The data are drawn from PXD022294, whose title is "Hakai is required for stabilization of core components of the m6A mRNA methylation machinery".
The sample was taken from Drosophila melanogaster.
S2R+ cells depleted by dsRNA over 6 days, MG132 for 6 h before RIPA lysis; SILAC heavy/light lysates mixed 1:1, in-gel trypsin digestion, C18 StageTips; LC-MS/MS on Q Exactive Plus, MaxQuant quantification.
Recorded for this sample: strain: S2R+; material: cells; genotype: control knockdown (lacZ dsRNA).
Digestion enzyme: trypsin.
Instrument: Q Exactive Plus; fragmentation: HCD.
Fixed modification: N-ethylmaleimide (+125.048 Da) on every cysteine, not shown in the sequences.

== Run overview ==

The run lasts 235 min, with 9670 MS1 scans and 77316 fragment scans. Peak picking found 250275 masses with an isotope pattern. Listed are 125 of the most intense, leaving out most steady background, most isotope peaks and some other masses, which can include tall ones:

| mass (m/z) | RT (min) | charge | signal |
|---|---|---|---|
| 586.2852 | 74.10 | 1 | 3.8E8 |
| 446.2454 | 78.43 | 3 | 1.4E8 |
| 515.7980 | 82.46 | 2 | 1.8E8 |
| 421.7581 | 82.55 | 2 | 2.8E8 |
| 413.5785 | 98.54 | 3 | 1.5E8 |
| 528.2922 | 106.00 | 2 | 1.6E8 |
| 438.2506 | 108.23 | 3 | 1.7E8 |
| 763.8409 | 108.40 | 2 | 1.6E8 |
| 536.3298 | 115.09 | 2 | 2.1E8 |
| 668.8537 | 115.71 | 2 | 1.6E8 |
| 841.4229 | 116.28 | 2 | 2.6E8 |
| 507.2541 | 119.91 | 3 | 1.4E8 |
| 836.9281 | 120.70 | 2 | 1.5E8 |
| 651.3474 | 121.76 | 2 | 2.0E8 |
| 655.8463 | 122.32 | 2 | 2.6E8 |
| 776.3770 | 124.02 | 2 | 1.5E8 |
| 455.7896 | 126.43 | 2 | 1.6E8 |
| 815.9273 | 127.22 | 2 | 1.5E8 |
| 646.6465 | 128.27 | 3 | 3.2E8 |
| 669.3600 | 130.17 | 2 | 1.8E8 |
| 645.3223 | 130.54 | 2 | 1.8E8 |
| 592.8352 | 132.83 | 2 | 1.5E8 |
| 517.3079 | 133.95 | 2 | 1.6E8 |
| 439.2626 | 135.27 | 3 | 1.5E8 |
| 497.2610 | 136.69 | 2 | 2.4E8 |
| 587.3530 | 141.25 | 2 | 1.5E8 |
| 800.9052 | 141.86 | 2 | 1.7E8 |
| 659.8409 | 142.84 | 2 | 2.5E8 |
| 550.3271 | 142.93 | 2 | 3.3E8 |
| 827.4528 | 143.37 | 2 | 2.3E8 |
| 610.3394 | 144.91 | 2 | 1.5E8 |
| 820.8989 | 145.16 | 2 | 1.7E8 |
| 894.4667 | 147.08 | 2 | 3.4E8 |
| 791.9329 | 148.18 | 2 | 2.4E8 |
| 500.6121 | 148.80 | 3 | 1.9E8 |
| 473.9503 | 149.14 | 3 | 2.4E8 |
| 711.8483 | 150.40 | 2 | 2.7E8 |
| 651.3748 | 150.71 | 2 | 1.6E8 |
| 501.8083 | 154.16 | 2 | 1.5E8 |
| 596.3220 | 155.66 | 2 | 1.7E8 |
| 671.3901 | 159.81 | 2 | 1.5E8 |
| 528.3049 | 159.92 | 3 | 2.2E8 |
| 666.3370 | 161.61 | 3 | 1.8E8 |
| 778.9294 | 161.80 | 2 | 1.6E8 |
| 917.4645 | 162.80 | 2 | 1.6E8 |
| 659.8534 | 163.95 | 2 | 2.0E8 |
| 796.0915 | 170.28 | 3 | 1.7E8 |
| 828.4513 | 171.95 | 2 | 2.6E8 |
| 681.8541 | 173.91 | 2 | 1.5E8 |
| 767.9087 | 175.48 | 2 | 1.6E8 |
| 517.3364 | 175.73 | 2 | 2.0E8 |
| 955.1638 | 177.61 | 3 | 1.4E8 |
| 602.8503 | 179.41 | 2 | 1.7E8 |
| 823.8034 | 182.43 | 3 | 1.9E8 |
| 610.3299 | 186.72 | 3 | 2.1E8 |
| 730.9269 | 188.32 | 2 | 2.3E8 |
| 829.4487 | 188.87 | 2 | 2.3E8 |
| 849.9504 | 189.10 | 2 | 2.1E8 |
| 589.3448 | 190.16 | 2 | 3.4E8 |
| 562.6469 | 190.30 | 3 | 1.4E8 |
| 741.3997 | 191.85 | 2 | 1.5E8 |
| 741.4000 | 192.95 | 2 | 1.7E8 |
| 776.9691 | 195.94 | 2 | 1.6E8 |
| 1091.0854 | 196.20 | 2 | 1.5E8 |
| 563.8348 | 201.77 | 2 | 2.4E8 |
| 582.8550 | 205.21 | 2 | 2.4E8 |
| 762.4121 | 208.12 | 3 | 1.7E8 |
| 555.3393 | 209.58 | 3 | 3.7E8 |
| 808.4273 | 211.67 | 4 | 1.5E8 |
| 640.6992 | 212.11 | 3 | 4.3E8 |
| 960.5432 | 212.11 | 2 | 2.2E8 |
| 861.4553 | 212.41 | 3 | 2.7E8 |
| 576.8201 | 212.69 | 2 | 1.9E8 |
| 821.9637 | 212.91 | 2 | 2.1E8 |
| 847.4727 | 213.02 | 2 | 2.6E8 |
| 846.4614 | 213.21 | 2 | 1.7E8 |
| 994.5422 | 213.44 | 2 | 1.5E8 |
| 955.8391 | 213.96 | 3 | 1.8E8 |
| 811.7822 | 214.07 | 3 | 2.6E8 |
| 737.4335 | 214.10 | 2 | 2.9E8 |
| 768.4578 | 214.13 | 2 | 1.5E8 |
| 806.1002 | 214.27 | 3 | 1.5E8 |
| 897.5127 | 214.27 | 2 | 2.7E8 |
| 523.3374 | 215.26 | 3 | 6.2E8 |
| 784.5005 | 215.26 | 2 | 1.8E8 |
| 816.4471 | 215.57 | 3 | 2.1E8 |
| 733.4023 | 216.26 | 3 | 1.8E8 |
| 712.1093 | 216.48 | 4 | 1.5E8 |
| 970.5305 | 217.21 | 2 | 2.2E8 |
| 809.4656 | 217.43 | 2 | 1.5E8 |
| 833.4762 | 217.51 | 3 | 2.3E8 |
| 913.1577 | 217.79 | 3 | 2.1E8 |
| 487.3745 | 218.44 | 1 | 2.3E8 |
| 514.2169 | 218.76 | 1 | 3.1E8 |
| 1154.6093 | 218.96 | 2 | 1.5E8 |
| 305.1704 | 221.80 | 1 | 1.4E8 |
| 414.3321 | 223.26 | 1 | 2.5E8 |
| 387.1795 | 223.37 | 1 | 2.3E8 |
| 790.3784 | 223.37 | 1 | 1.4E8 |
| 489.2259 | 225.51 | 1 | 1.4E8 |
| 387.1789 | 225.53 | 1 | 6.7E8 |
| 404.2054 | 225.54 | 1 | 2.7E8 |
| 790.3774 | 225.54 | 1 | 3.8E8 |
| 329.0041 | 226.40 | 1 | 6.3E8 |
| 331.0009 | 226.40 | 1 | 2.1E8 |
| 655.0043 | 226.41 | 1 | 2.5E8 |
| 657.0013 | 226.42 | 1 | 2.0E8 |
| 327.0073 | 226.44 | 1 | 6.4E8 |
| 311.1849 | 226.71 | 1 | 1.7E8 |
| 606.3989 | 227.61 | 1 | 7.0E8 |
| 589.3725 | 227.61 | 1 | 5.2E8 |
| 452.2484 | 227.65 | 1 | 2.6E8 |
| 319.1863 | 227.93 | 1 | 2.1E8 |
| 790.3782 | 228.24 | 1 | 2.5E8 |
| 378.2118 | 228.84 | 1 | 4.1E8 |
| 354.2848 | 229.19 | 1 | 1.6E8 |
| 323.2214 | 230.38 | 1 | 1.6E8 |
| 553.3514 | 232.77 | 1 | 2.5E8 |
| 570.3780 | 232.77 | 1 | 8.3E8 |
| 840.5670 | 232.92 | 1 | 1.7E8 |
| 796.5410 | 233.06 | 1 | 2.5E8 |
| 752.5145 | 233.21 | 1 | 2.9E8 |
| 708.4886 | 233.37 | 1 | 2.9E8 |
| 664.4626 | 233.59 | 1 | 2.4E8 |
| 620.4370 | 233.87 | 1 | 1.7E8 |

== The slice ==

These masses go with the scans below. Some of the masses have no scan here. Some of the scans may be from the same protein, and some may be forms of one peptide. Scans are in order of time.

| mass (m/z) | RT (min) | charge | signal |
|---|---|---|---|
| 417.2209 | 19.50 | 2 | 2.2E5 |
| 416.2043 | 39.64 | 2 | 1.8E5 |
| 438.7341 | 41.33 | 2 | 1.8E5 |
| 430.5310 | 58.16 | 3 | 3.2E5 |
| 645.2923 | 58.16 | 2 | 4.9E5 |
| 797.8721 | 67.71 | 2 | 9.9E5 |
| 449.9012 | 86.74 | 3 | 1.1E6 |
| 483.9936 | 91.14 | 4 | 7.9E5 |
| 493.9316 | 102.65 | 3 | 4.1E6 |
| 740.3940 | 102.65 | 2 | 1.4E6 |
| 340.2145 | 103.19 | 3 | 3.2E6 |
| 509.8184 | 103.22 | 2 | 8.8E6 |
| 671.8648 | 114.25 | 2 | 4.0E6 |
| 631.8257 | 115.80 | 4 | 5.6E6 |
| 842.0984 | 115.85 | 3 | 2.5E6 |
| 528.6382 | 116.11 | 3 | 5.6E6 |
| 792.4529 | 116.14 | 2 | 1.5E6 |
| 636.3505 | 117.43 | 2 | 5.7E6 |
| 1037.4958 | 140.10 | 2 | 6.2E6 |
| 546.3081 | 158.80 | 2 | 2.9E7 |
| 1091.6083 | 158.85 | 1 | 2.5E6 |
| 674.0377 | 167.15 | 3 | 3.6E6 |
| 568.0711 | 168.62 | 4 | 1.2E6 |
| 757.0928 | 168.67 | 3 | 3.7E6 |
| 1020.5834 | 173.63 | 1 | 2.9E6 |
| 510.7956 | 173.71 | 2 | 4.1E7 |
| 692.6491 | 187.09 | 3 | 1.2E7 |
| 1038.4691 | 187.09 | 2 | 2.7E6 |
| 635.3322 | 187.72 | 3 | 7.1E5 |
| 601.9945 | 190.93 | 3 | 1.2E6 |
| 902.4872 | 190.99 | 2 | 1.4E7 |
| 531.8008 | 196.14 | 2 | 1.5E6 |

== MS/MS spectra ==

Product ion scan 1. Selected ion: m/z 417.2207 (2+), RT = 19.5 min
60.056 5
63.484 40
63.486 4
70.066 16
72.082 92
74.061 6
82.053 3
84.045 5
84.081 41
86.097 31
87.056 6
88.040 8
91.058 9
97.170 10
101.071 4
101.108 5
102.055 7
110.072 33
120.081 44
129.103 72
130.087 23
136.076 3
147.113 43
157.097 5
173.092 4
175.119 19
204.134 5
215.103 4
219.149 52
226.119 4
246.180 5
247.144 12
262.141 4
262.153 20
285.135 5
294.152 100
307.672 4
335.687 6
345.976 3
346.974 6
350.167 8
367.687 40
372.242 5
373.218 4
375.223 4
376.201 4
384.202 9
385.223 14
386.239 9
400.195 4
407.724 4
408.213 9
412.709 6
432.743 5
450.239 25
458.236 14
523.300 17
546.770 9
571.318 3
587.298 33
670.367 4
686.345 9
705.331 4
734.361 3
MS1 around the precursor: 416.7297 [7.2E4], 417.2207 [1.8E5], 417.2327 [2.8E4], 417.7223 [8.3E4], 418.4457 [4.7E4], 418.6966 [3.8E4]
Fragment assignments: 147.113 -> y1 | 246.180 -> y2 | 450.239 -> y4 | 587.298 -> y5 | 294.152 -> y5^2 | 734.361 -> y6 | 367.687 -> y6^2 | 247.144 -> b2 | 384.202 -> b3 | 129.103 -> y1-H2O | 130.087 -> y1-NH3 | 386.239 -> y4-CH4SO | 523.300 -> y5-CH4SO | 262.153 -> y5-CH4SO^2 | 670.367 -> y6-CH4SO | 335.687 -> y6-CH4SO^2 | 219.149 -> a2 | 385.223 -> p-CH4SO^2 | 408.213 -> p-H2O^2 | 285.135 -> FH internal | 72.082 -> imm(V) | 84.081 -> imm(K-NH3) | 101.108 -> imm(K) | 110.072 -> imm(H) | 120.081 -> imm(F)
Top candidate: VFHGM(+15.99)VK, 95%
Source protein: RE10805p (CG7627-RA, B3DN70)

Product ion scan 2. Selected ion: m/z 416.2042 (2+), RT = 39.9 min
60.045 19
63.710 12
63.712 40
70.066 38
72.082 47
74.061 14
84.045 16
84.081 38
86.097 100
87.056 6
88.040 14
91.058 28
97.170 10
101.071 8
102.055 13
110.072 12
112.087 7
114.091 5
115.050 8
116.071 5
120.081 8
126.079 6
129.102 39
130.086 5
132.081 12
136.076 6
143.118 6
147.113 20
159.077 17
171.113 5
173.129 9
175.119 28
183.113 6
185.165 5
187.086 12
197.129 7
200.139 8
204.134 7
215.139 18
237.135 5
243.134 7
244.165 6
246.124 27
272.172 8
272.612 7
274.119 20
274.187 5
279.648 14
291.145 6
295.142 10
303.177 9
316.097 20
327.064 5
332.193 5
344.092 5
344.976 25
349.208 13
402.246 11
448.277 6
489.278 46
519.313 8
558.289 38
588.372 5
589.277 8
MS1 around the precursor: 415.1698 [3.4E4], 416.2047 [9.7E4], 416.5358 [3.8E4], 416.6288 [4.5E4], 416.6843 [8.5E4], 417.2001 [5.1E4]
Fragment assignments: 147.113 -> y1 | 204.134 -> y2 | 332.193 -> y3 | 558.289 -> y5 | 279.648 -> y5^2 | 274.119 -> b2 | 129.102 -> y1-H2O | 130.086 -> y1-NH3 | 60.045 -> a1 | 246.124 -> a2 | 70.066 -> imm(P) | 84.045 -> imm(E-H2O) | 84.081 -> imm(K-NH3) | 101.071 -> imm(Q) | 102.055 -> imm(E)
Top candidate: SWPEQGK, 60%; else anything else, 40%
Source protein: RE10805p (CG7627-RA, B3DN70), if the peptide is right

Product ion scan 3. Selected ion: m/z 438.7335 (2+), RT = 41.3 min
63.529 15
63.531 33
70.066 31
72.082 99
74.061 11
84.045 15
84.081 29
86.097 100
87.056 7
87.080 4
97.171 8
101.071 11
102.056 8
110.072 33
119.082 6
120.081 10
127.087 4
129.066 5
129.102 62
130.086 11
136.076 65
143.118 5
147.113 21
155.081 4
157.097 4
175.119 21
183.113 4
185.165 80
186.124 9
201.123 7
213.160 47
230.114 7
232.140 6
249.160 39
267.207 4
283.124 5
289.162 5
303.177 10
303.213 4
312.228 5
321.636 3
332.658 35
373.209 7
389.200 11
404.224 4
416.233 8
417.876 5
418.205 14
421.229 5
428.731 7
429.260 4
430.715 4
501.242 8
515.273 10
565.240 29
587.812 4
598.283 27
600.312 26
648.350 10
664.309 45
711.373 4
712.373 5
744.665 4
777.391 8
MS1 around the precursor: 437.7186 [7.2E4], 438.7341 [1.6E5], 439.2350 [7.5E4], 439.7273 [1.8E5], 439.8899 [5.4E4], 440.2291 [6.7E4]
Fragment assignments: 175.119 -> y1 | 232.140 -> y2 | 303.177 -> y3 | 418.205 -> y4 | 565.240 -> y5 | 283.124 -> y5^2 | 664.309 -> y6 | 332.658 -> y6^2 | 777.391 -> y7 | 389.200 -> y7^2 | 213.160 -> b2 | 312.228 -> b3 | 501.242 -> y5-CH4SO | 600.312 -> y6-CH4SO | 185.165 -> a2 | 101.071 -> AG-CO internal | 129.066 -> AG internal | 72.082 -> imm(V) | 86.097 -> imm(L/I)
Top candidate: VLVM(+15.99)DAGR, 99%
Source protein: RE10805p (CG7627-RA, B3DN70)

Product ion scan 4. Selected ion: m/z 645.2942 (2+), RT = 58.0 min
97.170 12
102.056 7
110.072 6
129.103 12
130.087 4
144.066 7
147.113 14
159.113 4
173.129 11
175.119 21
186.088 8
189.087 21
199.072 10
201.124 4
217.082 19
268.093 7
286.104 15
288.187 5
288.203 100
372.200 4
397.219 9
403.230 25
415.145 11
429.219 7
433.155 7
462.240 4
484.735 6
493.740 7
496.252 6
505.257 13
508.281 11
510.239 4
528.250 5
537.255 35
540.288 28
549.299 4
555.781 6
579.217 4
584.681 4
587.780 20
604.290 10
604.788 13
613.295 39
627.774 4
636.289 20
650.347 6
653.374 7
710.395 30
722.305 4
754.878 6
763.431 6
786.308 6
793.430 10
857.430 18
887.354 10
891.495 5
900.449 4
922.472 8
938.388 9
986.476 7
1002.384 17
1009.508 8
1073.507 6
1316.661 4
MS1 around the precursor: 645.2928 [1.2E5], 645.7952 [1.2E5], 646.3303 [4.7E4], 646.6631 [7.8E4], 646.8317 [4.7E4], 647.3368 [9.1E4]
Fragment assignments: 175.119 -> y1 | 288.203 -> y2 | 403.230 -> y3 | 540.288 -> y4 | 653.374 -> y5 | 710.395 -> y6 | 857.430 -> y7 | 429.219 -> y7^2 | 986.476 -> y8 | 493.740 -> y8^2 | 1073.507 -> y9 | 537.255 -> y9^2 | 587.780 -> y10^2 | 217.082 -> b2 | 433.155 -> b4 | 887.354 -> b8 | 1002.384 -> b9 | 793.430 -> y7-CH4SO | 397.219 -> y7-CH4SO^2 | 922.472 -> y8-CH4SO | 484.735 -> y8-H2O^2 | 1009.508 -> y9-CH4SO | 505.257 -> y9-CH4SO^2 | 528.250 -> y9-H2O^2 | 555.781 -> y10-CH4SO^2 | 199.072 -> b2-H2O | 286.104 -> b3-H2O | 415.145 -> b4-H2O | 938.388 -> b9-CH4SO | 189.087 -> a2 | 613.295 -> p-CH4SO^2 | 636.289 -> p-H2O^2 | 102.056 -> imm(E) | 110.072 -> imm(H)
Top candidate: DTSEM(+15.99)GLHDLR, 99%
Source protein: RE10805p (CG7627-RA, B3DN70)

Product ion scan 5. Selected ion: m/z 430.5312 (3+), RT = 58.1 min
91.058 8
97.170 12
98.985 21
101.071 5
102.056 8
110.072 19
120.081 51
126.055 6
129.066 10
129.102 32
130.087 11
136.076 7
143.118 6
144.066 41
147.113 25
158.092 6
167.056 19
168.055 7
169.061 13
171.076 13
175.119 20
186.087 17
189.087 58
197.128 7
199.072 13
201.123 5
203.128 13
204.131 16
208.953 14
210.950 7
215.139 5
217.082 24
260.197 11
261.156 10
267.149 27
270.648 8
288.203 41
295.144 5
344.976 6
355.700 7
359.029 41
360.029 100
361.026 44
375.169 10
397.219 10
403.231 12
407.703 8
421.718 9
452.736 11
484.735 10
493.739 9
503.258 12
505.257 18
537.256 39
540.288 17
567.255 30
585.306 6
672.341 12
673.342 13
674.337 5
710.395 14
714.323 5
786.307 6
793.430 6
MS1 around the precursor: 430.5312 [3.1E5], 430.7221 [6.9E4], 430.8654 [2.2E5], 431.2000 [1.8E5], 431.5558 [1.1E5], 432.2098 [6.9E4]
The same neutral mass as scan 4, in a different charge state and at about the same time. The peaks in common include that scan's b2, y1, y2, y3, y4, y6, y8^2 and y9^2.
Fragment assignments: 175.119 -> y1 | 288.203 -> y2 | 403.231 -> y3 | 540.288 -> y4 | 270.648 -> y4^2 | 710.395 -> y6 | 355.700 -> y6^2 | 493.739 -> y8^2 | 537.256 -> y9^2 | 217.082 -> b2 | 158.092 -> y1-NH3 | 793.430 -> y7-CH4SO | 484.735 -> y8-H2O^2 | 505.257 -> y9-CH4SO^2 | 199.072 -> b2-H2O | 189.087 -> a2 | 102.056 -> imm(E) | 110.072 -> imm(H)
Top candidate: DTSEM(+15.99)GLHDLR, 99%
Source protein: RE10805p (CG7627-RA, B3DN70)

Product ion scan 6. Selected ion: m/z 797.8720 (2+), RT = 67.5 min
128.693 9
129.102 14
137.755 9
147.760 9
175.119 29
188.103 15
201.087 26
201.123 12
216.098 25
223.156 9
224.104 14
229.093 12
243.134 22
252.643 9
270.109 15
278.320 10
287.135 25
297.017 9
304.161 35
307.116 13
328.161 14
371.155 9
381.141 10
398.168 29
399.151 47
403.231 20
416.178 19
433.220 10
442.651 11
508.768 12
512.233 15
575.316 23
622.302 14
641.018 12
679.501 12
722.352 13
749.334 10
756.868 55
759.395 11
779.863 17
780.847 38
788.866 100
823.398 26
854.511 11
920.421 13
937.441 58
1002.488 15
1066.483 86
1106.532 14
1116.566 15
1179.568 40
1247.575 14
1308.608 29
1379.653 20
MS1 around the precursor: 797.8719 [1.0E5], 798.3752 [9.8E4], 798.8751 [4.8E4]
Fragment assignments: 175.119 -> y1 | 304.161 -> y2 | 403.231 -> y3 | 575.316 -> y5 | 722.352 -> y6 | 823.398 -> y7 | 937.441 -> y8 | 1066.483 -> y9 | 1179.568 -> y10 | 1308.608 -> y11 | 1379.653 -> y12 | 216.098 -> b2 | 287.135 -> b3 | 416.178 -> b4 | 759.395 -> y7-CH4SO | 920.421 -> y8-NH3 | 1002.488 -> y9-CH4SO | 270.109 -> b3-NH3 | 398.168 -> b4-H2O | 399.151 -> b4-NH3 | 512.233 -> b5-NH3 | 188.103 -> a2 | 788.866 -> p-H2O^2 | 201.087 -> AE internal | 243.134 -> EL internal
Top candidate: QSAELENTM(+15.99)TAVER, 99%
Source protein: RE10805p (CG7627-RA, B3DN70)

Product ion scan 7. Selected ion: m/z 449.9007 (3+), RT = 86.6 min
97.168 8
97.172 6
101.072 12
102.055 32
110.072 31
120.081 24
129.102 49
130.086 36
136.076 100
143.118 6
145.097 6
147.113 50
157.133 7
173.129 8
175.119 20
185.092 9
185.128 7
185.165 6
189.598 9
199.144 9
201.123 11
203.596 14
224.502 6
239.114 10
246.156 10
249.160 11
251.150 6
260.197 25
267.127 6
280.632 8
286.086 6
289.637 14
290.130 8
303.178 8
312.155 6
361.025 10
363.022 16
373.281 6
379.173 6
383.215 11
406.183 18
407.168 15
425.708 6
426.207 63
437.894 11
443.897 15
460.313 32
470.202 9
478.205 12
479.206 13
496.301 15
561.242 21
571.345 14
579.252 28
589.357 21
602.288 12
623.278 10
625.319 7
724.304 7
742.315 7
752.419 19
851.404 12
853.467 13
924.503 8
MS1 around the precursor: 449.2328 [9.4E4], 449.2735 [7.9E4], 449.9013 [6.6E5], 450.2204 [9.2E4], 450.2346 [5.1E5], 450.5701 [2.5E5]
Fragment assignments: 147.113 -> y1 | 260.197 -> y2 | 373.281 -> y3 | 460.313 -> y4 | 589.357 -> y5 | 752.419 -> y6 | 853.467 -> y7 | 924.503 -> y8 | 129.102 -> y1-H2O | 130.086 -> y1-NH3 | 571.345 -> y5-H2O | 406.183 -> b4-H2O | 407.168 -> b4-NH3 | 203.596 -> b4-H2O^2 | 478.205 -> b5-NH3 | 239.114 -> b5-H2O^2 | 579.252 -> b6-NH3 | 289.637 -> b6-H2O^2 | 290.130 -> b6-NH3^2 | 742.315 -> b7-NH3 | 479.206 -> b9-H2O^2 | 101.072 -> a1 | 443.897 -> p-H2O^3 | 173.129 -> SL-CO internal | 201.123 -> SL internal | 102.055 -> imm(E) | 110.072 -> imm(H) | 136.076 -> imm(Y)
Top candidate: QTGHATYESLLK, 99%
Source protein: RE10805p (CG7627-RA, B3DN70)

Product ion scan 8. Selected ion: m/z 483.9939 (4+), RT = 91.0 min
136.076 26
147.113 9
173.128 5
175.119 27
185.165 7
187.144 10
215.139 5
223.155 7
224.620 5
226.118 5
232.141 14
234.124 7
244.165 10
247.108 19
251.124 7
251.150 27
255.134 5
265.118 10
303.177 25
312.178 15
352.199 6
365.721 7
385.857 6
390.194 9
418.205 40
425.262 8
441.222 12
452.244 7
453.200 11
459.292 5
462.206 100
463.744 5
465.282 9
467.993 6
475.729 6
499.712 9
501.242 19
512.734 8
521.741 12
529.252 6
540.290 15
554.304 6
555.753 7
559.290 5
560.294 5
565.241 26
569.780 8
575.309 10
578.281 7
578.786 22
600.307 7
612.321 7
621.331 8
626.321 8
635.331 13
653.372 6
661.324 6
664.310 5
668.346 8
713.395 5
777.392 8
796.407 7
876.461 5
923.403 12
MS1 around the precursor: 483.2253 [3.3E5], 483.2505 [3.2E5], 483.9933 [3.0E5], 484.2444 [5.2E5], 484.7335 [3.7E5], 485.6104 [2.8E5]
Relative to scan 3, this peptide measures about 1056.49 Da heavier. Shared peaks include that scan's y1, y2, y3, y4, y5, y6 and y7.
Fragment assignments: 175.119 -> y1 | 232.141 -> y2 | 303.177 -> y3 | 418.205 -> y4 | 565.241 -> y5 | 664.310 -> y6 | 777.392 -> y7 | 876.461 -> y8 | 560.294 -> y10^2 | 661.324 -> y12^2 | 441.222 -> y12^3 | 251.150 -> b2 | 352.199 -> b3 | 465.282 -> b4 | 612.321 -> b5 | 529.252 -> b9^2 | 578.786 -> b10^2 | 635.331 -> b11^2 | 501.242 -> y5-CH4SO | 600.307 -> y6-CH4SO | 713.395 -> y7-CH4SO | 569.780 -> b10-H2O^2 | 626.321 -> b11-H2O^2 | 223.155 -> a2 | 467.993 -> p-CH4SO^4
Top candidate: LHTIM(+15.99)DSDKVLVM(+15.99)DAGR, 99%
Source protein: RE10805p (CG7627-RA, B3DN70)

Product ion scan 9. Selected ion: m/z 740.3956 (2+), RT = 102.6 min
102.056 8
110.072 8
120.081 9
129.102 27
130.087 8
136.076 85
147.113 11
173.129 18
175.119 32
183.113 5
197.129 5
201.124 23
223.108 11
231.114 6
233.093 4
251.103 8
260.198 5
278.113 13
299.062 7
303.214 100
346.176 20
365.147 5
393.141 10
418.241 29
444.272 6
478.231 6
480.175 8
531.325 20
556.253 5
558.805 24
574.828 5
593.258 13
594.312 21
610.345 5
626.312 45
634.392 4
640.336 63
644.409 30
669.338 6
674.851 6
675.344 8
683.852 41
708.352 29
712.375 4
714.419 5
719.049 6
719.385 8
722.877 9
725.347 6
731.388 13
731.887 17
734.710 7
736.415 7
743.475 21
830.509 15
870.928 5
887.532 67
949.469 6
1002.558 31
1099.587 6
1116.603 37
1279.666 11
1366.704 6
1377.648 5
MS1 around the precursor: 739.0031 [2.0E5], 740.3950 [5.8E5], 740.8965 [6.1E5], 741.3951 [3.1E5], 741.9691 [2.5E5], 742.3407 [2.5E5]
Fragment assignments: 175.119 -> y1 | 303.214 -> y2 | 418.241 -> y3 | 531.325 -> y4 | 644.409 -> y5 | 743.475 -> y6 | 830.509 -> y7 | 887.532 -> y8 | 444.272 -> y8^2 | 1002.558 -> y9 | 1116.603 -> y10 | 558.805 -> y10^2 | 1279.666 -> y11 | 640.336 -> y11^2 | 1366.704 -> y12 | 683.852 -> y12^2 | 201.124 -> b2 | 478.231 -> b4 | 593.258 -> b5 | 949.469 -> b9 | 674.851 -> y12-H2O^2 | 675.344 -> y12-NH3^2 | 183.113 -> b2-H2O | 346.176 -> b3-H2O | 173.129 -> a2 | 731.388 -> p-H2O^2 | 731.887 -> p-NH3^2 | 223.108 -> SY-CO internal | 233.093 -> SY-H2O internal | 251.103 -> SY internal | 278.113 -> YN internal | 365.147 -> SYN internal | 393.141 -> YND internal | 480.175 -> SYND internal | 136.076 -> imm(Y)
Top candidate: LSYNDGSVLIDKR, 99%
Source protein: RE10805p (CG7627-RA, B3DN70)

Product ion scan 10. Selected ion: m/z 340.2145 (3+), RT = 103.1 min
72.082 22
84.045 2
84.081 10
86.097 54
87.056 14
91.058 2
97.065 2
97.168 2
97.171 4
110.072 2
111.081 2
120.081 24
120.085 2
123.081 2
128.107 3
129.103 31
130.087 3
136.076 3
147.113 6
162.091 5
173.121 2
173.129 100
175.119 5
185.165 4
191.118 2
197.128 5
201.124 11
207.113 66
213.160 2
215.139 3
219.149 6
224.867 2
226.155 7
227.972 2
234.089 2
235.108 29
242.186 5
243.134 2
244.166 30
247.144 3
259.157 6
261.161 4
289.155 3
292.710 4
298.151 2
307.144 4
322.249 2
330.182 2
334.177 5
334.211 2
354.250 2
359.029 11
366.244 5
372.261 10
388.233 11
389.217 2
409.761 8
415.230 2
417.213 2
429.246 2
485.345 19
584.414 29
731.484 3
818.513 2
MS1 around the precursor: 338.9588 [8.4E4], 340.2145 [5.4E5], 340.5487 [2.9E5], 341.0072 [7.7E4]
Fragment assignments: 147.113 -> y1 | 244.166 -> y2 | 372.261 -> y3 | 485.345 -> y4 | 584.414 -> y5 | 292.710 -> y5^2 | 731.484 -> y6 | 366.244 -> y6^2 | 818.513 -> y7 | 409.761 -> y7^2 | 201.124 -> b2 | 129.103 -> y1-H2O | 130.087 -> y1-NH3 | 226.155 -> y2-H2O | 354.250 -> y3-H2O | 417.213 -> b4-H2O | 173.129 -> a2 | 334.211 -> p-H2O^3 | 185.165 -> VI-CO internal | 207.113 -> SF-CO internal | 213.160 -> VI internal | 219.149 -> FV-CO internal | 235.108 -> SF internal | 242.186 -> IK internal | 247.144 -> FV internal | 334.177 -> SFV internal | 72.082 -> imm(V) | 84.081 -> imm(K-NH3) | 86.097 -> imm(L/I) | 120.081 -> imm(F)
Top candidate: SLSFVIKPK, 99%
Source protein: RE10805p (CG7627-RA, B3DN70)

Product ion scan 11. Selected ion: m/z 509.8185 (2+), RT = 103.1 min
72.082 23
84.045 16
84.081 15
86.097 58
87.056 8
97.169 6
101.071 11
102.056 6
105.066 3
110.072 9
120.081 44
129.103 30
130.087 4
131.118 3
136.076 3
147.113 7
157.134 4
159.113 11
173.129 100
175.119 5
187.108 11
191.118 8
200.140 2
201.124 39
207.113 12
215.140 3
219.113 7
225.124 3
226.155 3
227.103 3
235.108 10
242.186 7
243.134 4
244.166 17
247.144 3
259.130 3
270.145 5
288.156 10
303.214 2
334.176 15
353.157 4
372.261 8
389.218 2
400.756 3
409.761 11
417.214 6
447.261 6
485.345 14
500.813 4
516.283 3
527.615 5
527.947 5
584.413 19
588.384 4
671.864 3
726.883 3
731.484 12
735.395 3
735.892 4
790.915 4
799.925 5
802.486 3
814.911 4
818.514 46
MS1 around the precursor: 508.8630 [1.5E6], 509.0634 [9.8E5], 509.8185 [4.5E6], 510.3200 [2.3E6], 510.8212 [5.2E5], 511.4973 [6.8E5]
Same neutral mass as scan 10, at another charge and at about the same time. Shared peaks include scan 10's y1, y2, y3, y4, y5, y6, y7 and y7^2.
Fragment assignments: 147.113 -> y1 | 244.166 -> y2 | 372.261 -> y3 | 485.345 -> y4 | 584.413 -> y5 | 731.484 -> y6 | 818.514 -> y7 | 409.761 -> y7^2 | 201.124 -> b2 | 288.156 -> b3 | 129.103 -> y1-H2O | 130.087 -> y1-NH3 | 226.155 -> y2-H2O | 400.756 -> y7-H2O^2 | 270.145 -> b3-H2O | 417.214 -> b4-H2O | 516.283 -> b5-H2O | 173.129 -> a2 | 500.813 -> p-H2O^2 | 207.113 -> SF-CO internal | 235.108 -> SF internal | 242.186 -> IK internal | 247.144 -> FV internal | 334.176 -> SFV internal | 447.261 -> LSFV internal | 72.082 -> imm(V) | 84.081 -> imm(K-NH3) | 86.097 -> imm(L/I) | 120.081 -> imm(F)
Top candidate: SLSFVIKPK, 99%
Source protein: RE10805p (CG7627-RA, B3DN70)

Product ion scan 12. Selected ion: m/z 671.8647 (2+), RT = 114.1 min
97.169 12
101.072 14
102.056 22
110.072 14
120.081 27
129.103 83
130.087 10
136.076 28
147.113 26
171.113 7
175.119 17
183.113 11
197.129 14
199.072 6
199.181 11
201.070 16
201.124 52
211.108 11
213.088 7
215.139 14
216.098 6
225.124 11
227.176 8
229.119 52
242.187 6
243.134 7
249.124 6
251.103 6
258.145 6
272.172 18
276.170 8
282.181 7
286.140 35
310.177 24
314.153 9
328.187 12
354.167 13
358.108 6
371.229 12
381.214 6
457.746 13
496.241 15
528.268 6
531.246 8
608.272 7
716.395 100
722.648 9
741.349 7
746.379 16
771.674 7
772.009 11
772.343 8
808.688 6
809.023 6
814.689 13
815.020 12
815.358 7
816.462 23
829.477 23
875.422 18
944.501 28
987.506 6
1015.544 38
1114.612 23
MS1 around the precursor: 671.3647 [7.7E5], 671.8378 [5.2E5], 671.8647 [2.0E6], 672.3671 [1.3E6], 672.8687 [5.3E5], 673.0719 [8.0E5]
Fragment assignments: 147.113 -> y1 | 310.177 -> y6^2 | 716.395 -> y7 | 829.477 -> y8 | 944.501 -> y9 | 1015.544 -> y10 | 1114.612 -> y11 | 229.119 -> b2 | 328.187 -> b3 | 129.103 -> y1-H2O | 130.087 -> y1-NH3 | 211.108 -> b2-H2O | 381.214 -> b4-H2O | 496.241 -> b5-H2O | 102.056 -> a1 | 201.124 -> a2 | 171.113 -> VA internal | 216.098 -> QS internal | 258.145 -> SGL internal | 286.140 -> VAD internal | 101.072 -> imm(Q)
Top candidate: EVVADLPSGLQSK, 99%
Source protein: RE10805p (CG7627-RA, B3DN70)

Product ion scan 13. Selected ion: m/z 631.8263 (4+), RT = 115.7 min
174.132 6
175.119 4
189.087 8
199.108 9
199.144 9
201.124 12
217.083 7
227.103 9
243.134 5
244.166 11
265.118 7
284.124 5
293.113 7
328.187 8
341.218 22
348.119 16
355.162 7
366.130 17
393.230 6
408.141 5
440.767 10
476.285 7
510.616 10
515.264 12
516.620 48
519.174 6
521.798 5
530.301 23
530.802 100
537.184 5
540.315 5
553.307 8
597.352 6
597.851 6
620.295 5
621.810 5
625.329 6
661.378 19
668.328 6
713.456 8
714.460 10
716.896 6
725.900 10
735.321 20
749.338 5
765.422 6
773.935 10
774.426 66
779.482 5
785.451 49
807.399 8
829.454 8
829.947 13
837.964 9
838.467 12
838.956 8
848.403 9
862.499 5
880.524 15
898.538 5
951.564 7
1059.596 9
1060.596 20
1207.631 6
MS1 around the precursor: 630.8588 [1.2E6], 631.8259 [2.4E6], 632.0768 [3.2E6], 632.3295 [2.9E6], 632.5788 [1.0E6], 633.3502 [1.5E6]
Fragment assignments: 244.166 -> y2 | 341.218 -> y3 | 880.524 -> y8 | 440.767 -> y8^2 | 951.564 -> y9 | 476.285 -> y9^2 | 597.352 -> y11^2 | 661.378 -> y13^2 | 725.900 -> y14^2 | 774.426 -> y15^2 | 516.620 -> y15^3 | 199.144 -> b2 | 328.187 -> b3 | 620.295 -> b5 | 735.321 -> b6 | 848.403 -> b7 | 716.896 -> y14-H2O^2 | 765.422 -> y15-H2O^2 | 829.947 -> y16-H2O^2 | 284.124 -> PEG internal | 355.162 -> PEGA internal | 408.141 -> YED internal | 537.184 -> EYED internal | 540.315 -> PADKK internal | 597.851 -> y11^2 M+1
Top candidate: VVEYEDIEPEGALEAPADKKPPK, 99%
Source protein: RE10805p (CG7627-RA, B3DN70)

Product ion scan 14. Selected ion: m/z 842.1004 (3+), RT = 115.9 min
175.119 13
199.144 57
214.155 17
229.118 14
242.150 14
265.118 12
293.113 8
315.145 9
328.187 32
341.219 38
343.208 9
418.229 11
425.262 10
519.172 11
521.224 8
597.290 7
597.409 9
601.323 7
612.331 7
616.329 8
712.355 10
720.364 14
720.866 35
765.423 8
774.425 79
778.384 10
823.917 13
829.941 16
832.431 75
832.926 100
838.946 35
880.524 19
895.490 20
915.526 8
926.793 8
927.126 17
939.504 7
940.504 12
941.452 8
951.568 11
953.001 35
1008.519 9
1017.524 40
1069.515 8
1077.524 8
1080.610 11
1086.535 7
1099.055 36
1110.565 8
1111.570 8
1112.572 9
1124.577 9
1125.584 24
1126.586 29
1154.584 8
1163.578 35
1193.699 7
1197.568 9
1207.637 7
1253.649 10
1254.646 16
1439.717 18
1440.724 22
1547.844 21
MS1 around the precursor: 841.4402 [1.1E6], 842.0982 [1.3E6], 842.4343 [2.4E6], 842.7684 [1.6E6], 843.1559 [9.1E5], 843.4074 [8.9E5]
Same neutral mass as scan 13, at another charge and at about the same time. Shared peaks include scan 13's b2, b3, y3, y8, y9 and y15^2.
Fragment assignments: 341.219 -> y3 | 597.409 -> y5 | 880.524 -> y8 | 951.568 -> y9 | 1080.610 -> y10 | 1193.699 -> y11 | 1547.844 -> y15 | 774.425 -> y15^2 | 838.946 -> y16^2 | 895.490 -> y17^2 | 953.001 -> y18^2 | 1017.524 -> y19^2 | 1099.055 -> y20^2 | 1163.578 -> y21^2 | 199.144 -> b2 | 328.187 -> b3 | 765.423 -> y15-H2O^2 | 829.941 -> y16-H2O^2 | 1008.519 -> y19-H2O^2 | 229.118 -> VE internal | 242.150 -> GAL internal | 265.118 -> EY-CO internal | 293.113 -> EY internal | 521.224 -> VEYE internal | 597.290 -> PEGALE internal
Top candidate: VVEYEDIEPEGALEAPADKKPPK, 99%
Source protein: RE10805p (CG7627-RA, B3DN70)

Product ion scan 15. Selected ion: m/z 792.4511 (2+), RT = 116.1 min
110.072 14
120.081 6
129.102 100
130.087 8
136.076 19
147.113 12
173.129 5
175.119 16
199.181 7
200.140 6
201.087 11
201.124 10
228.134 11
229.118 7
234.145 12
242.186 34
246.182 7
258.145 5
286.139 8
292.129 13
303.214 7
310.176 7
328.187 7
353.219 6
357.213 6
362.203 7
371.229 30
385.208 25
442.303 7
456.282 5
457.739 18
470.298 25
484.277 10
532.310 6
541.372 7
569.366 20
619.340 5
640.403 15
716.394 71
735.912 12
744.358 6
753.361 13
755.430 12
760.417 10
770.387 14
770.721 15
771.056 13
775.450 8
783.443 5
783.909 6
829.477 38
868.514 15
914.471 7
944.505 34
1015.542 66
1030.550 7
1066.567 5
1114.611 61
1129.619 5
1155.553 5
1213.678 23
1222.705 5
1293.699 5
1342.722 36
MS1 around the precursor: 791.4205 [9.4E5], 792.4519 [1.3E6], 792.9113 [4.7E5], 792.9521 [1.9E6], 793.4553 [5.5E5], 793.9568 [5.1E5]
Against scan 12, this peptide measures about 241.17 Da heavier. The peaks in common include scan 12's y1, y7, y8, y9, y10 and y11. Shifted by that mass: that scan's b2 to 470.298 (b4 here), b3 to 569.366 (b5 here).
Fragment assignments: 147.113 -> y1 | 234.145 -> y2 | 362.203 -> y3 | 532.310 -> y5 | 619.340 -> y6 | 716.394 -> y7 | 829.477 -> y8 | 944.505 -> y9 | 1015.542 -> y10 | 1114.611 -> y11 | 1213.678 -> y12 | 1342.722 -> y13 | 735.912 -> y14^2 | 242.186 -> b2 | 371.229 -> b3 | 470.298 -> b4 | 569.366 -> b5 | 640.403 -> b6 | 755.430 -> b7 | 868.514 -> b8 | 1222.705 -> b12 | 129.102 -> y1-H2O | 130.087 -> y1-NH3 | 353.219 -> b3-H2O | 442.303 -> a4 | 541.372 -> a5 | 783.443 -> p-H2O^2 | 201.124 -> EV-CO internal | 229.118 -> EV internal | 258.145 -> KE internal | 286.139 -> VAD internal | 310.176 -> EVV-H2O internal | 328.187 -> EVV internal | 357.213 -> KEV internal | 385.208 -> VVAD internal | 456.282 -> KEVV internal
Top candidate: LKEVVADLPSGLQSK, 99%
Source protein: RE10805p (CG7627-RA, B3DN70)

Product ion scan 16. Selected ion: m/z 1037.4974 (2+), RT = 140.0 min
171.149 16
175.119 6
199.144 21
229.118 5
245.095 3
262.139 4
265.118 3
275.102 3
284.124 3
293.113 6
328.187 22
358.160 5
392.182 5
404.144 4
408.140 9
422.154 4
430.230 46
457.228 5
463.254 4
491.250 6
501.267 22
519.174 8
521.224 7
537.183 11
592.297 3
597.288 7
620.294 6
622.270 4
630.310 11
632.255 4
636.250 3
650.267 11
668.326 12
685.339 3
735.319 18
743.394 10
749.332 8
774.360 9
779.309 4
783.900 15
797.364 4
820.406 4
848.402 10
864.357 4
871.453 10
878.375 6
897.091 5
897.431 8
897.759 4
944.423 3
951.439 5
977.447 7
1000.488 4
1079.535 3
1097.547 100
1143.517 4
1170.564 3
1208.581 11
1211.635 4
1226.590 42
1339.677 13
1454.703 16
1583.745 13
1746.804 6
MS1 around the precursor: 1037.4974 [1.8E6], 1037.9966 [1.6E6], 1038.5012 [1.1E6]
Against scan 13, the neutral mass is about 450.30 Da lighter. The peaks in common include scan 13's b2, b3, b5, b6 and b7. Moved by the same mass: scan 13's y8 to 430.230 (y4 here), y9 to 501.267 (y5 here).
Fragment assignments: 262.139 -> y2 | 430.230 -> y4 | 501.267 -> y5 | 630.310 -> y6 | 743.394 -> y7 | 871.453 -> y9 | 1000.488 -> y10 | 1097.547 -> y11 | 1226.590 -> y12 | 1339.677 -> y13 | 1454.703 -> y14 | 1583.745 -> y15 | 1746.804 -> y16 | 199.144 -> b2 | 328.187 -> b3 | 491.250 -> b4 | 620.294 -> b5 | 735.319 -> b6 | 848.402 -> b7 | 977.447 -> b8 | 1079.535 -> y11-H2O | 1208.581 -> y12-H2O | 171.149 -> a2 | 463.254 -> a4 | 592.297 -> a5 | 820.406 -> a7 | 229.118 -> VE internal | 265.118 -> EY-CO internal | 275.102 -> EY-H2O internal | 284.124 -> PEG internal | 293.113 -> EY internal | 358.160 -> EDI internal | 392.182 -> VEY internal | 404.144 -> EYE-H2O internal | 408.140 -> YED internal | 422.154 -> EYE internal | 521.224 -> VEYE internal | 537.183 -> EYED internal | 597.288 -> PEGALE internal
Top candidate: VVEYEDIEPEGALEAPADK, 99%
Source protein: RE10805p (CG7627-RA, B3DN70)

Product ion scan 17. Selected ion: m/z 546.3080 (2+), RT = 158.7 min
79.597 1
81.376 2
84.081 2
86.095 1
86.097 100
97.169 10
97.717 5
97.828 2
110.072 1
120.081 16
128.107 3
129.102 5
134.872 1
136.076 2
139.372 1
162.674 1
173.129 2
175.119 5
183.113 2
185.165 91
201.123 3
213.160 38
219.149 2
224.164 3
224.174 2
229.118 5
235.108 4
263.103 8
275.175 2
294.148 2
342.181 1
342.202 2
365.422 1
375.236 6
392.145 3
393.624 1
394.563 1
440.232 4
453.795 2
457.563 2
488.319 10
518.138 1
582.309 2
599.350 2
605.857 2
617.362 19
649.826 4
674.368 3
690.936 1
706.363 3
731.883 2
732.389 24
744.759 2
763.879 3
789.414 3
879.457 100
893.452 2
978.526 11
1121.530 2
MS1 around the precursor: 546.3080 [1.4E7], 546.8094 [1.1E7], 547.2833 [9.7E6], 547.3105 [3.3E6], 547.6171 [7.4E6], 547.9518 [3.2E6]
Fragment assignments: 175.119 -> y1 | 375.236 -> y3 | 488.319 -> y4 | 617.362 -> y5 | 732.389 -> y6 | 879.457 -> y7 | 440.232 -> y7^2 | 978.526 -> y8 | 213.160 -> b2 | 599.350 -> y5-H2O | 185.165 -> a2 | 173.129 -> LS-CO internal | 183.113 -> LS-H2O internal | 201.123 -> LS internal | 235.108 -> FD-CO internal | 263.103 -> FD internal | 392.145 -> FDE internal | 86.097 -> imm(L/I) | 120.081 -> imm(F)
Top candidate: IVFDELSLR, 99%
Source protein: RE10805p (CG7627-RA, B3DN70)

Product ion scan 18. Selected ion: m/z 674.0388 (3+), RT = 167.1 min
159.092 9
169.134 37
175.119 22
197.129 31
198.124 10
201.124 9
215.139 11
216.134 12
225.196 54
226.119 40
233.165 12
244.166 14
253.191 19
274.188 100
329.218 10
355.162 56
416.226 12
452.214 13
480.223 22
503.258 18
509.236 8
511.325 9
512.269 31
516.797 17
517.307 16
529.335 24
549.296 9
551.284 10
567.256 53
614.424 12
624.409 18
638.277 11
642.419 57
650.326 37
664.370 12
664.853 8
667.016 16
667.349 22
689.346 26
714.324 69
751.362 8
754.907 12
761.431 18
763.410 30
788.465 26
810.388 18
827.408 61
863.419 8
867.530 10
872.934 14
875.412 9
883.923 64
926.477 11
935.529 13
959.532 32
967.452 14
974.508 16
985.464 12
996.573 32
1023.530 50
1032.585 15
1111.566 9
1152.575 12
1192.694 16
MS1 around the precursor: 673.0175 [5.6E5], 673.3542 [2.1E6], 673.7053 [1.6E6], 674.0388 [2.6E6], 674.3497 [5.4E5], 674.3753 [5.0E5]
Fragment assignments: 175.119 -> y1 | 480.223 -> y4 | 567.256 -> y5 | 714.324 -> y6 | 827.408 -> y7 | 926.477 -> y8 | 1023.530 -> y9 | 512.269 -> y9^2 | 1152.575 -> y10 | 689.346 -> y12^2 | 216.134 -> b2 | 329.218 -> b3 | 529.335 -> b5 | 642.419 -> b6 | 867.530 -> b8 | 996.573 -> b9 | 1192.694 -> b11 | 416.226 -> y4-CH4SO | 503.258 -> y5-CH4SO | 650.326 -> y6-CH4SO | 763.410 -> y7-CH4SO | 810.388 -> y7-NH3 | 959.532 -> y9-CH4SO | 198.124 -> b2-H2O | 511.325 -> b5-H2O | 624.409 -> b6-H2O | 761.431 -> b14-H2O^2 | 614.424 -> a6 | 169.134 -> PV-CO internal | 197.129 -> PV internal | 201.124 -> IS internal | 226.119 -> PQ internal | 355.162 -> PQE internal | 452.214 -> PQEP internal | 551.284 -> PQEPV internal | 664.370 -> PQEPVL internal
Top candidate: SKISIIPQEPVLFSGTM(+15.99)R picked at isotope +1, 99%
Source protein: RE10805p (CG7627-RA, B3DN70)

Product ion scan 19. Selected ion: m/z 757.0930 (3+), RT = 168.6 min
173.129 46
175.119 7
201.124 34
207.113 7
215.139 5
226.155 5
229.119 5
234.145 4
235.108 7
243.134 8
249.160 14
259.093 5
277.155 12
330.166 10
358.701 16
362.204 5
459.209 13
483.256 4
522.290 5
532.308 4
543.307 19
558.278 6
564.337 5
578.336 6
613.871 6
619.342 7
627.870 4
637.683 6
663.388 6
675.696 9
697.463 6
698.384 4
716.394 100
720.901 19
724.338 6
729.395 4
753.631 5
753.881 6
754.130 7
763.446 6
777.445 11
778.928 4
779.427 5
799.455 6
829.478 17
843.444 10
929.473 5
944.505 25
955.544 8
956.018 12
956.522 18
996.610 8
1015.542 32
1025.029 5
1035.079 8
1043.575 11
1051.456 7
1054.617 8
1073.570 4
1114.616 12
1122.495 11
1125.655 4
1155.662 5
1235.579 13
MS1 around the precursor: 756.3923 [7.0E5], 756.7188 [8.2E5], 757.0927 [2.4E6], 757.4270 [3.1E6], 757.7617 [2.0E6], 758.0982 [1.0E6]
Compared with scan 15, the neutral mass is about 685.37 Da heavier. Shared peaks include that scan's y3, y5, y6, y7, y8, y9, y10 and y11. Shifted by that mass: scan 15's b4 to 1155.662 (b10 here).
Fragment assignments: 234.145 -> y2 | 362.204 -> y3 | 532.308 -> y5 | 619.342 -> y6 | 716.394 -> y7 | 358.701 -> y7^2 | 829.478 -> y8 | 944.505 -> y9 | 1015.542 -> y10 | 1114.616 -> y11 | 1035.079 -> y19^2 | 201.124 -> b2 | 330.166 -> b3 | 459.209 -> b4 | 558.278 -> b5 | 799.455 -> b7 | 1155.662 -> b10 | 578.336 -> b10^2 | 627.870 -> b11^2 | 663.388 -> b12^2 | 720.901 -> b13^2 | 777.445 -> b14^2 | 698.384 -> y7-H2O | 173.129 -> a2 | 215.139 -> LE-CO internal | 229.119 -> EV internal | 243.134 -> LE internal | 259.093 -> EE internal | 483.256 -> PSGLQ internal
Top candidate: SLEEVKLKEVVADLPSGLQSK, 99%
Source protein: RE10805p (CG7627-RA, B3DN70)

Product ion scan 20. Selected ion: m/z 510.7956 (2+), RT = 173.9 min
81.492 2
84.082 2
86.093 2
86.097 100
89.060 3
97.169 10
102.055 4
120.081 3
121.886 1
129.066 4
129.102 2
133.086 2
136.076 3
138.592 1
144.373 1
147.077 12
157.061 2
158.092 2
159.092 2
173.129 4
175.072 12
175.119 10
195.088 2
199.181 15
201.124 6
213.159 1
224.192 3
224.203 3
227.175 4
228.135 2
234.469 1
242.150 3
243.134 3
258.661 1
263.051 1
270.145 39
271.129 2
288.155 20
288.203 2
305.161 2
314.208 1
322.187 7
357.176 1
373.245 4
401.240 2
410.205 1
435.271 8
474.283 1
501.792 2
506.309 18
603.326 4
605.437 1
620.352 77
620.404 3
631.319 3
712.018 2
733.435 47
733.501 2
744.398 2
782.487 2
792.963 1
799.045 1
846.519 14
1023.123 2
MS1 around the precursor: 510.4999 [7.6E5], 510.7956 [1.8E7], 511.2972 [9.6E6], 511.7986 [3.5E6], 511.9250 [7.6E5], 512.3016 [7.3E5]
Fragment assignments: 175.119 -> y1 | 322.187 -> y2 | 435.271 -> y3 | 506.309 -> y4 | 620.352 -> y5 | 733.435 -> y6 | 846.519 -> y7 | 175.072 -> b2 | 288.155 -> b3 | 401.240 -> b4 | 158.092 -> y1-NH3 | 305.161 -> y2-NH3 | 603.326 -> y5-NH3 | 157.061 -> b2-H2O | 270.145 -> b3-H2O | 147.077 -> a2 | 373.245 -> a4 | 501.792 -> p-H2O^2 | 173.129 -> SL-CO internal | 199.181 -> LI-CO internal | 201.124 -> SL internal | 227.175 -> LI internal | 228.135 -> IN internal | 314.208 -> SLI internal | 86.097 -> imm(L/I) | 120.081 -> imm(F)
Top candidate: SSLINALFR, 99%
Source protein: RE10805p (CG7627-RA, B3DN70)

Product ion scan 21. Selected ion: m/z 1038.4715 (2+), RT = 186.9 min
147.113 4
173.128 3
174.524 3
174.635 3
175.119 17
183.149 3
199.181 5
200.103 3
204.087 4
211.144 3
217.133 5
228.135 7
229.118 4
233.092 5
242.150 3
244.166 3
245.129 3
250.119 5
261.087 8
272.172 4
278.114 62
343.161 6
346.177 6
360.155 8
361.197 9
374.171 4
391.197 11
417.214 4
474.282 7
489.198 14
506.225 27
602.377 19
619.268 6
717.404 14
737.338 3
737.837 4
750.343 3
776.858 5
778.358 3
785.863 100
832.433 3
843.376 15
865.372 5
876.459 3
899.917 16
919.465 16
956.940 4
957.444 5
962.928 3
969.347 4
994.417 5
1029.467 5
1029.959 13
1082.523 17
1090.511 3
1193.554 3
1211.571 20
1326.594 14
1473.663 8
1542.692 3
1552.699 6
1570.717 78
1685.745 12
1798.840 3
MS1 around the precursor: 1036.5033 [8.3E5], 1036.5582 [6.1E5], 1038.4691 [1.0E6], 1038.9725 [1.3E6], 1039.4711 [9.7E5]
Fragment assignments: 175.119 -> y1 | 361.197 -> y2 | 474.282 -> y3 | 602.377 -> y4 | 717.404 -> y5 | 832.433 -> y6 | 919.465 -> y7 | 1082.523 -> y8 | 1211.571 -> y9 | 1326.594 -> y10 | 1473.663 -> y11 | 737.338 -> y11^2 | 1570.717 -> y12 | 785.863 -> y12^2 | 1685.745 -> y13 | 843.376 -> y13^2 | 1798.840 -> y14 | 899.917 -> y14^2 | 956.940 -> y15^2 | 278.114 -> b2 | 391.197 -> b3 | 506.225 -> b4 | 750.343 -> b6 | 865.372 -> b7 | 994.417 -> b8 | 1193.554 -> y9-H2O | 1552.699 -> y12-H2O | 776.858 -> y12-H2O^2 | 261.087 -> b2-NH3 | 374.171 -> b3-NH3 | 489.198 -> b4-NH3 | 250.119 -> a2 | 1029.467 -> p-H2O^2 | 1029.959 -> p-NH3^2 | 217.133 -> PF-CO internal | 228.135 -> NL internal | 229.118 -> LD internal | 245.129 -> PF internal | 343.161 -> NLD internal | 360.155 -> DPF internal | 737.837 -> y11^2 M+1 | 957.444 -> y15^2 M+1
Top candidate: YNLDPFDEYSDDKLWR, 99%
Source protein: RE10805p (CG7627-RA, B3DN70)

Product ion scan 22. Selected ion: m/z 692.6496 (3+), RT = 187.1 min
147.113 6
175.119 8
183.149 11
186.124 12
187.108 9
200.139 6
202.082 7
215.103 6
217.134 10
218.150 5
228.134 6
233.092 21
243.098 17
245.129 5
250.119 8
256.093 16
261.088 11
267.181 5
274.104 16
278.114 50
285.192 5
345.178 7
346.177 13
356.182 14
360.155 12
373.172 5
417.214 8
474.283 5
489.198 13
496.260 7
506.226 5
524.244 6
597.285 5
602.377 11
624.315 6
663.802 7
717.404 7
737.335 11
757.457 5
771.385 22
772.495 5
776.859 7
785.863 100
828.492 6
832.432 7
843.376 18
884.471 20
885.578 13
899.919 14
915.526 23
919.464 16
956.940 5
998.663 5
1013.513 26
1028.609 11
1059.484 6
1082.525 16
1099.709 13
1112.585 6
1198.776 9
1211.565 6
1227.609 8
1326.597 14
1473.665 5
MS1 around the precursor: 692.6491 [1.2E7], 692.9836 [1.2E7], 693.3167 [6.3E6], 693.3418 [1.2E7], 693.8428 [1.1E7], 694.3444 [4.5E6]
Same neutral mass as scan 21, at another charge and at about the same time. Shared peaks include scan 21's y9, y10, y11, y11^2, y12^2, y13^2, y14^2 and y15^2.
Fragment assignments: 175.119 -> y1 | 474.283 -> y3 | 602.377 -> y4 | 717.404 -> y5 | 832.432 -> y6 | 919.464 -> y7 | 1082.525 -> y8 | 1211.565 -> y9 | 1326.597 -> y10 | 663.802 -> y10^2 | 1473.665 -> y11 | 737.335 -> y11^2 | 785.863 -> y12^2 | 843.376 -> y13^2 | 899.919 -> y14^2 | 956.940 -> y15^2 | 278.114 -> b2 | 506.226 -> b4 | 597.285 -> y9-H2O^2 | 776.859 -> y12-H2O^2 | 261.088 -> b2-NH3 | 489.198 -> b4-NH3 | 250.119 -> a2 | 200.139 -> NL-CO internal | 217.134 -> PF-CO internal | 228.134 -> NL internal | 245.129 -> PF internal | 360.155 -> DPF internal
Top candidate: YNLDPFDEYSDDKLWR, 99%
Source protein: RE10805p (CG7627-RA, B3DN70)
Another precursor seems to contribute: GTDVELFQFMAK, charge 2, m/z 693.34; its peaks: 147.113 -> y1 | 218.150 -> y2 | 274.104 -> b3 | 373.172 -> b4 | 496.260 -> y4 | 624.315 -> y5 | 771.385 -> y6 | 884.471 -> y7 | 1013.513 -> y8 | 1112.585 -> y9 | 1227.609 -> y10

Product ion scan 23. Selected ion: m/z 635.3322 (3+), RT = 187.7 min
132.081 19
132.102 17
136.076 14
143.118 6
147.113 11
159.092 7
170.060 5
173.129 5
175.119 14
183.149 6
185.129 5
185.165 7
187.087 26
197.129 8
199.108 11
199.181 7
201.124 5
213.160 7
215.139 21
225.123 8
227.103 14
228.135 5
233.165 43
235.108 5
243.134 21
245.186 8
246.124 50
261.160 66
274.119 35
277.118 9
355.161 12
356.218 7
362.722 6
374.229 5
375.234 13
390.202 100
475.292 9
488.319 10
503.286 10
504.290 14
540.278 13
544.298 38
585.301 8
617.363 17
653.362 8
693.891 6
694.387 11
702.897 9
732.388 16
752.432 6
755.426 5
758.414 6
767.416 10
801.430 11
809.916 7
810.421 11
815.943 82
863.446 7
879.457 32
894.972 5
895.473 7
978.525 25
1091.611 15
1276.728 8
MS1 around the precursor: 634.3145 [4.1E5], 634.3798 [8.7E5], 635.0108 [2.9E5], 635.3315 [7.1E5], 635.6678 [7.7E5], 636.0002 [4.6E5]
Against scan 17, the neutral mass is about 812.37 Da heavier. Shared peaks include scan 17's y1, y3, y4, y5, y6, y7 and y8.
Fragment assignments: 175.119 -> y1 | 375.234 -> y3 | 488.319 -> y4 | 617.363 -> y5 | 732.388 -> y6 | 879.457 -> y7 | 978.525 -> y8 | 1091.611 -> y9 | 1276.728 -> y11 | 702.897 -> y12^2 | 767.416 -> y13^2 | 815.943 -> y14^2 | 544.298 -> y14^3 | 274.119 -> b2 | 693.891 -> y12-H2O^2 | 694.387 -> y12-NH3^2 | 758.414 -> y13-H2O^2 | 246.124 -> a2 | 355.161 -> PEQ internal | 540.278 -> PEQGK internal | 653.362 -> PEQGKI internal | 159.092 -> imm(W)
Top candidate: SWPEQGKIVFDELSLR, 99%
Source protein: RE10805p (CG7627-RA, B3DN70)

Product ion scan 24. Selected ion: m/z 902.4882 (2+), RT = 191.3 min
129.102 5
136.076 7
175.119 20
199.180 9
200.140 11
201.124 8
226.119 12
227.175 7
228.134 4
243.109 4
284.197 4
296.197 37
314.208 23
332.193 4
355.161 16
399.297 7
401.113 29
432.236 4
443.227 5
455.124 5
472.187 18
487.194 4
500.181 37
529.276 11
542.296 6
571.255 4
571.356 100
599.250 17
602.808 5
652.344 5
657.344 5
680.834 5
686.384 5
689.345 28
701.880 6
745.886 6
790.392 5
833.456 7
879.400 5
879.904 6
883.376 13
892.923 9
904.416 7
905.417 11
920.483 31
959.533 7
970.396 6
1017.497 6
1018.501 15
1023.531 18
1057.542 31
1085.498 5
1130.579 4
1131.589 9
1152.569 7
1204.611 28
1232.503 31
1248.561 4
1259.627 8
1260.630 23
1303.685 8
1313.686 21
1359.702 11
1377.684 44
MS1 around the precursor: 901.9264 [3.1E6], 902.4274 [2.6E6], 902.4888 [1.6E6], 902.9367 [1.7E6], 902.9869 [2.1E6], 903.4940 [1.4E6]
Fragment assignments: 175.119 -> y1 | 1023.531 -> y9 | 1152.569 -> y10 | 1377.684 -> y12 | 689.345 -> y12^2 | 745.886 -> y13^2 | 201.124 -> b2 | 314.208 -> b3 | 959.533 -> y9-CH4SO | 1313.686 -> y12-CH4SO | 657.344 -> y12-CH4SO^2 | 680.834 -> y12-NH3^2 | 296.197 -> b3-H2O | 355.161 -> PQE internal
Top candidate: ISIIPQEPVLFSGTM(+15.99)R, 90%
Source protein: RE10805p (CG7627-RA, B3DN70)
Another precursor seems to contribute: CGDVVFHSFDPVTVR, charge 2, m/z 901.93; its peaks: 401.113 -> b3 | 500.181 -> b4 | 571.356 -> y5 | 599.250 -> b5 | 686.384 -> y6 | 833.456 -> y7 | 883.376 -> b7 | 920.483 -> y8 | 1057.542 -> y9 | 1204.611 -> y10 | 1232.503 -> b10 | 1303.685 -> y11

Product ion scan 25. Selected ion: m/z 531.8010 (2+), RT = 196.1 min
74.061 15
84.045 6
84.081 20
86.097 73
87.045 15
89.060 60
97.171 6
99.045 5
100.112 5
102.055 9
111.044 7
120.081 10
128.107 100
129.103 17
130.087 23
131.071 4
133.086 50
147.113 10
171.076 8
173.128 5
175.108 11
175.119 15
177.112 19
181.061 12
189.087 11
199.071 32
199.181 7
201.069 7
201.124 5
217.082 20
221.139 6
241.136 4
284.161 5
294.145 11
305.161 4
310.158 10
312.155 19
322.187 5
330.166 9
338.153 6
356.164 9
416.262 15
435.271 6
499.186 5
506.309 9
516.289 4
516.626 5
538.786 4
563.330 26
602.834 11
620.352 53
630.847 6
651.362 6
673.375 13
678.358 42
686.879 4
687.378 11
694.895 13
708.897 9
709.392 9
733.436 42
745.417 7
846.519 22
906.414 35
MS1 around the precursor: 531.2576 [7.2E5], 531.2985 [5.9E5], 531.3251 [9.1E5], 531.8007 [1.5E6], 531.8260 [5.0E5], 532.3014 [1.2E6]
Against scan 20, the neutral mass is about 42.01 Da heavier. Recurring here: that scan's y1, y2, y3, y4, y5, y6 and y7. Shifted by that mass: scan 20's b2 to 217.082, b3 to 330.166.
Fragment assignments: 175.119 -> y1 | 322.187 -> y2 | 435.271 -> y3 | 506.309 -> y4 | 620.352 -> y5 | 733.436 -> y6 | 846.519 -> y7 | 217.082 -> b2 | 330.166 -> b3 | 305.161 -> y2-NH3 | 199.071 -> b2-H2O | 312.155 -> b3-H2O | 102.055 -> a1 | 189.087 -> a2 | 86.097 -> imm(L/I) | 120.081 -> imm(F)
Top candidate: (+42.01)-SSLINALFR, 80%; else anything else, 20%
Source protein: RE10805p (CG7627-RA, B3DN70), if the peptide is right

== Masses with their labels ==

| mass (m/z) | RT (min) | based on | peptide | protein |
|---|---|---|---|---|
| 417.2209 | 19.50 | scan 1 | VFHGM(+15.99)VK | RE10805p (B3DN70) |
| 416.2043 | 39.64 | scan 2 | SWPEQGK (uncertain) | RE10805p (B3DN70), if the peptide is right |
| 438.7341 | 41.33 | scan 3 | VLVM(+15.99)DAGR | RE10805p (B3DN70) |
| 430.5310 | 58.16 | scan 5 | DTSEM(+15.99)GLHDLR | RE10805p (B3DN70) |
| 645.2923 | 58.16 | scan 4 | DTSEM(+15.99)GLHDLR | RE10805p (B3DN70) |
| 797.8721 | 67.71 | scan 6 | QSAELENTM(+15.99)TAVER | RE10805p (B3DN70) |
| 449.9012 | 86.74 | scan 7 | QTGHATYESLLK | RE10805p (B3DN70) |
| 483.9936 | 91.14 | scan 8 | LHTIM(+15.99)DSDKVLVM(+15.99)DAGR | RE10805p (B3DN70) |
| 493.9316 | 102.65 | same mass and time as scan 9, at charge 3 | LSYNDGSVLIDKR | RE10805p (B3DN70) |
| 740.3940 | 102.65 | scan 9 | LSYNDGSVLIDKR | RE10805p (B3DN70) |
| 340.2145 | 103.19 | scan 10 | SLSFVIKPK | RE10805p (B3DN70) |
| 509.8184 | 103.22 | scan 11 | SLSFVIKPK | RE10805p (B3DN70) |
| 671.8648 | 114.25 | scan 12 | EVVADLPSGLQSK | RE10805p (B3DN70) |
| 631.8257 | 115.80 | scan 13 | VVEYEDIEPEGALEAPADKKPPK | RE10805p (B3DN70) |
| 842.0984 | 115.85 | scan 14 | VVEYEDIEPEGALEAPADKKPPK | RE10805p (B3DN70) |
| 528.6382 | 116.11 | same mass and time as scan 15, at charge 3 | LKEVVADLPSGLQSK | RE10805p (B3DN70) |
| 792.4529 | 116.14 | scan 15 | LKEVVADLPSGLQSK | RE10805p (B3DN70) |
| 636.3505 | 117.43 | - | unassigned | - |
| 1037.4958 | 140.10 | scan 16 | VVEYEDIEPEGALEAPADK | RE10805p (B3DN70) |
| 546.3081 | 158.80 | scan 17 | IVFDELSLR | RE10805p (B3DN70) |
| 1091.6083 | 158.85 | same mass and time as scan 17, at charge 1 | IVFDELSLR | RE10805p (B3DN70) |
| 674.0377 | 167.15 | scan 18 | SKISIIPQEPVLFSGTM(+15.99)R picked at isotope +1 | RE10805p (B3DN70) |
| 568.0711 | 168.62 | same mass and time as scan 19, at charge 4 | SLEEVKLKEVVADLPSGLQSK | RE10805p (B3DN70) |
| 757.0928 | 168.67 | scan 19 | SLEEVKLKEVVADLPSGLQSK | RE10805p (B3DN70) |
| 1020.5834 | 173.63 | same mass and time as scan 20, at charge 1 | SSLINALFR | RE10805p (B3DN70) |
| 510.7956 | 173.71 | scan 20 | SSLINALFR | RE10805p (B3DN70) |
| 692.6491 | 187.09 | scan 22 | YNLDPFDEYSDDKLWR | RE10805p (B3DN70) |
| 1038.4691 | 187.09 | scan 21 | YNLDPFDEYSDDKLWR | RE10805p (B3DN70) |
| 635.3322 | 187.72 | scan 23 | SWPEQGKIVFDELSLR | RE10805p (B3DN70) |
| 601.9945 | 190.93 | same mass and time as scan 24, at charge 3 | ISIIPQEPVLFSGTM(+15.99)R | RE10805p (B3DN70) |
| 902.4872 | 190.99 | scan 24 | ISIIPQEPVLFSGTM(+15.99)R | RE10805p (B3DN70) |
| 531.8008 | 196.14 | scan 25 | (+42.01)-SSLINALFR (uncertain) | RE10805p (B3DN70), if the peptide is right |

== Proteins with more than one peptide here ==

- Scans 1, 3, 4, 5, 6, 7, 8, 9, 10, 11, 12, 13, 14, 15, 16, 17, 18, 19, 20, 21, 22, 23 and 24: 19 peptides of RE10805p (CG7627-RA, B3DN70). These scans cover residues 1047-1099, 1112-1120, 1134-1221, 1287-1303 and 1321-1339 of its 1355 residues. Scans 2 and 25 may belong here too.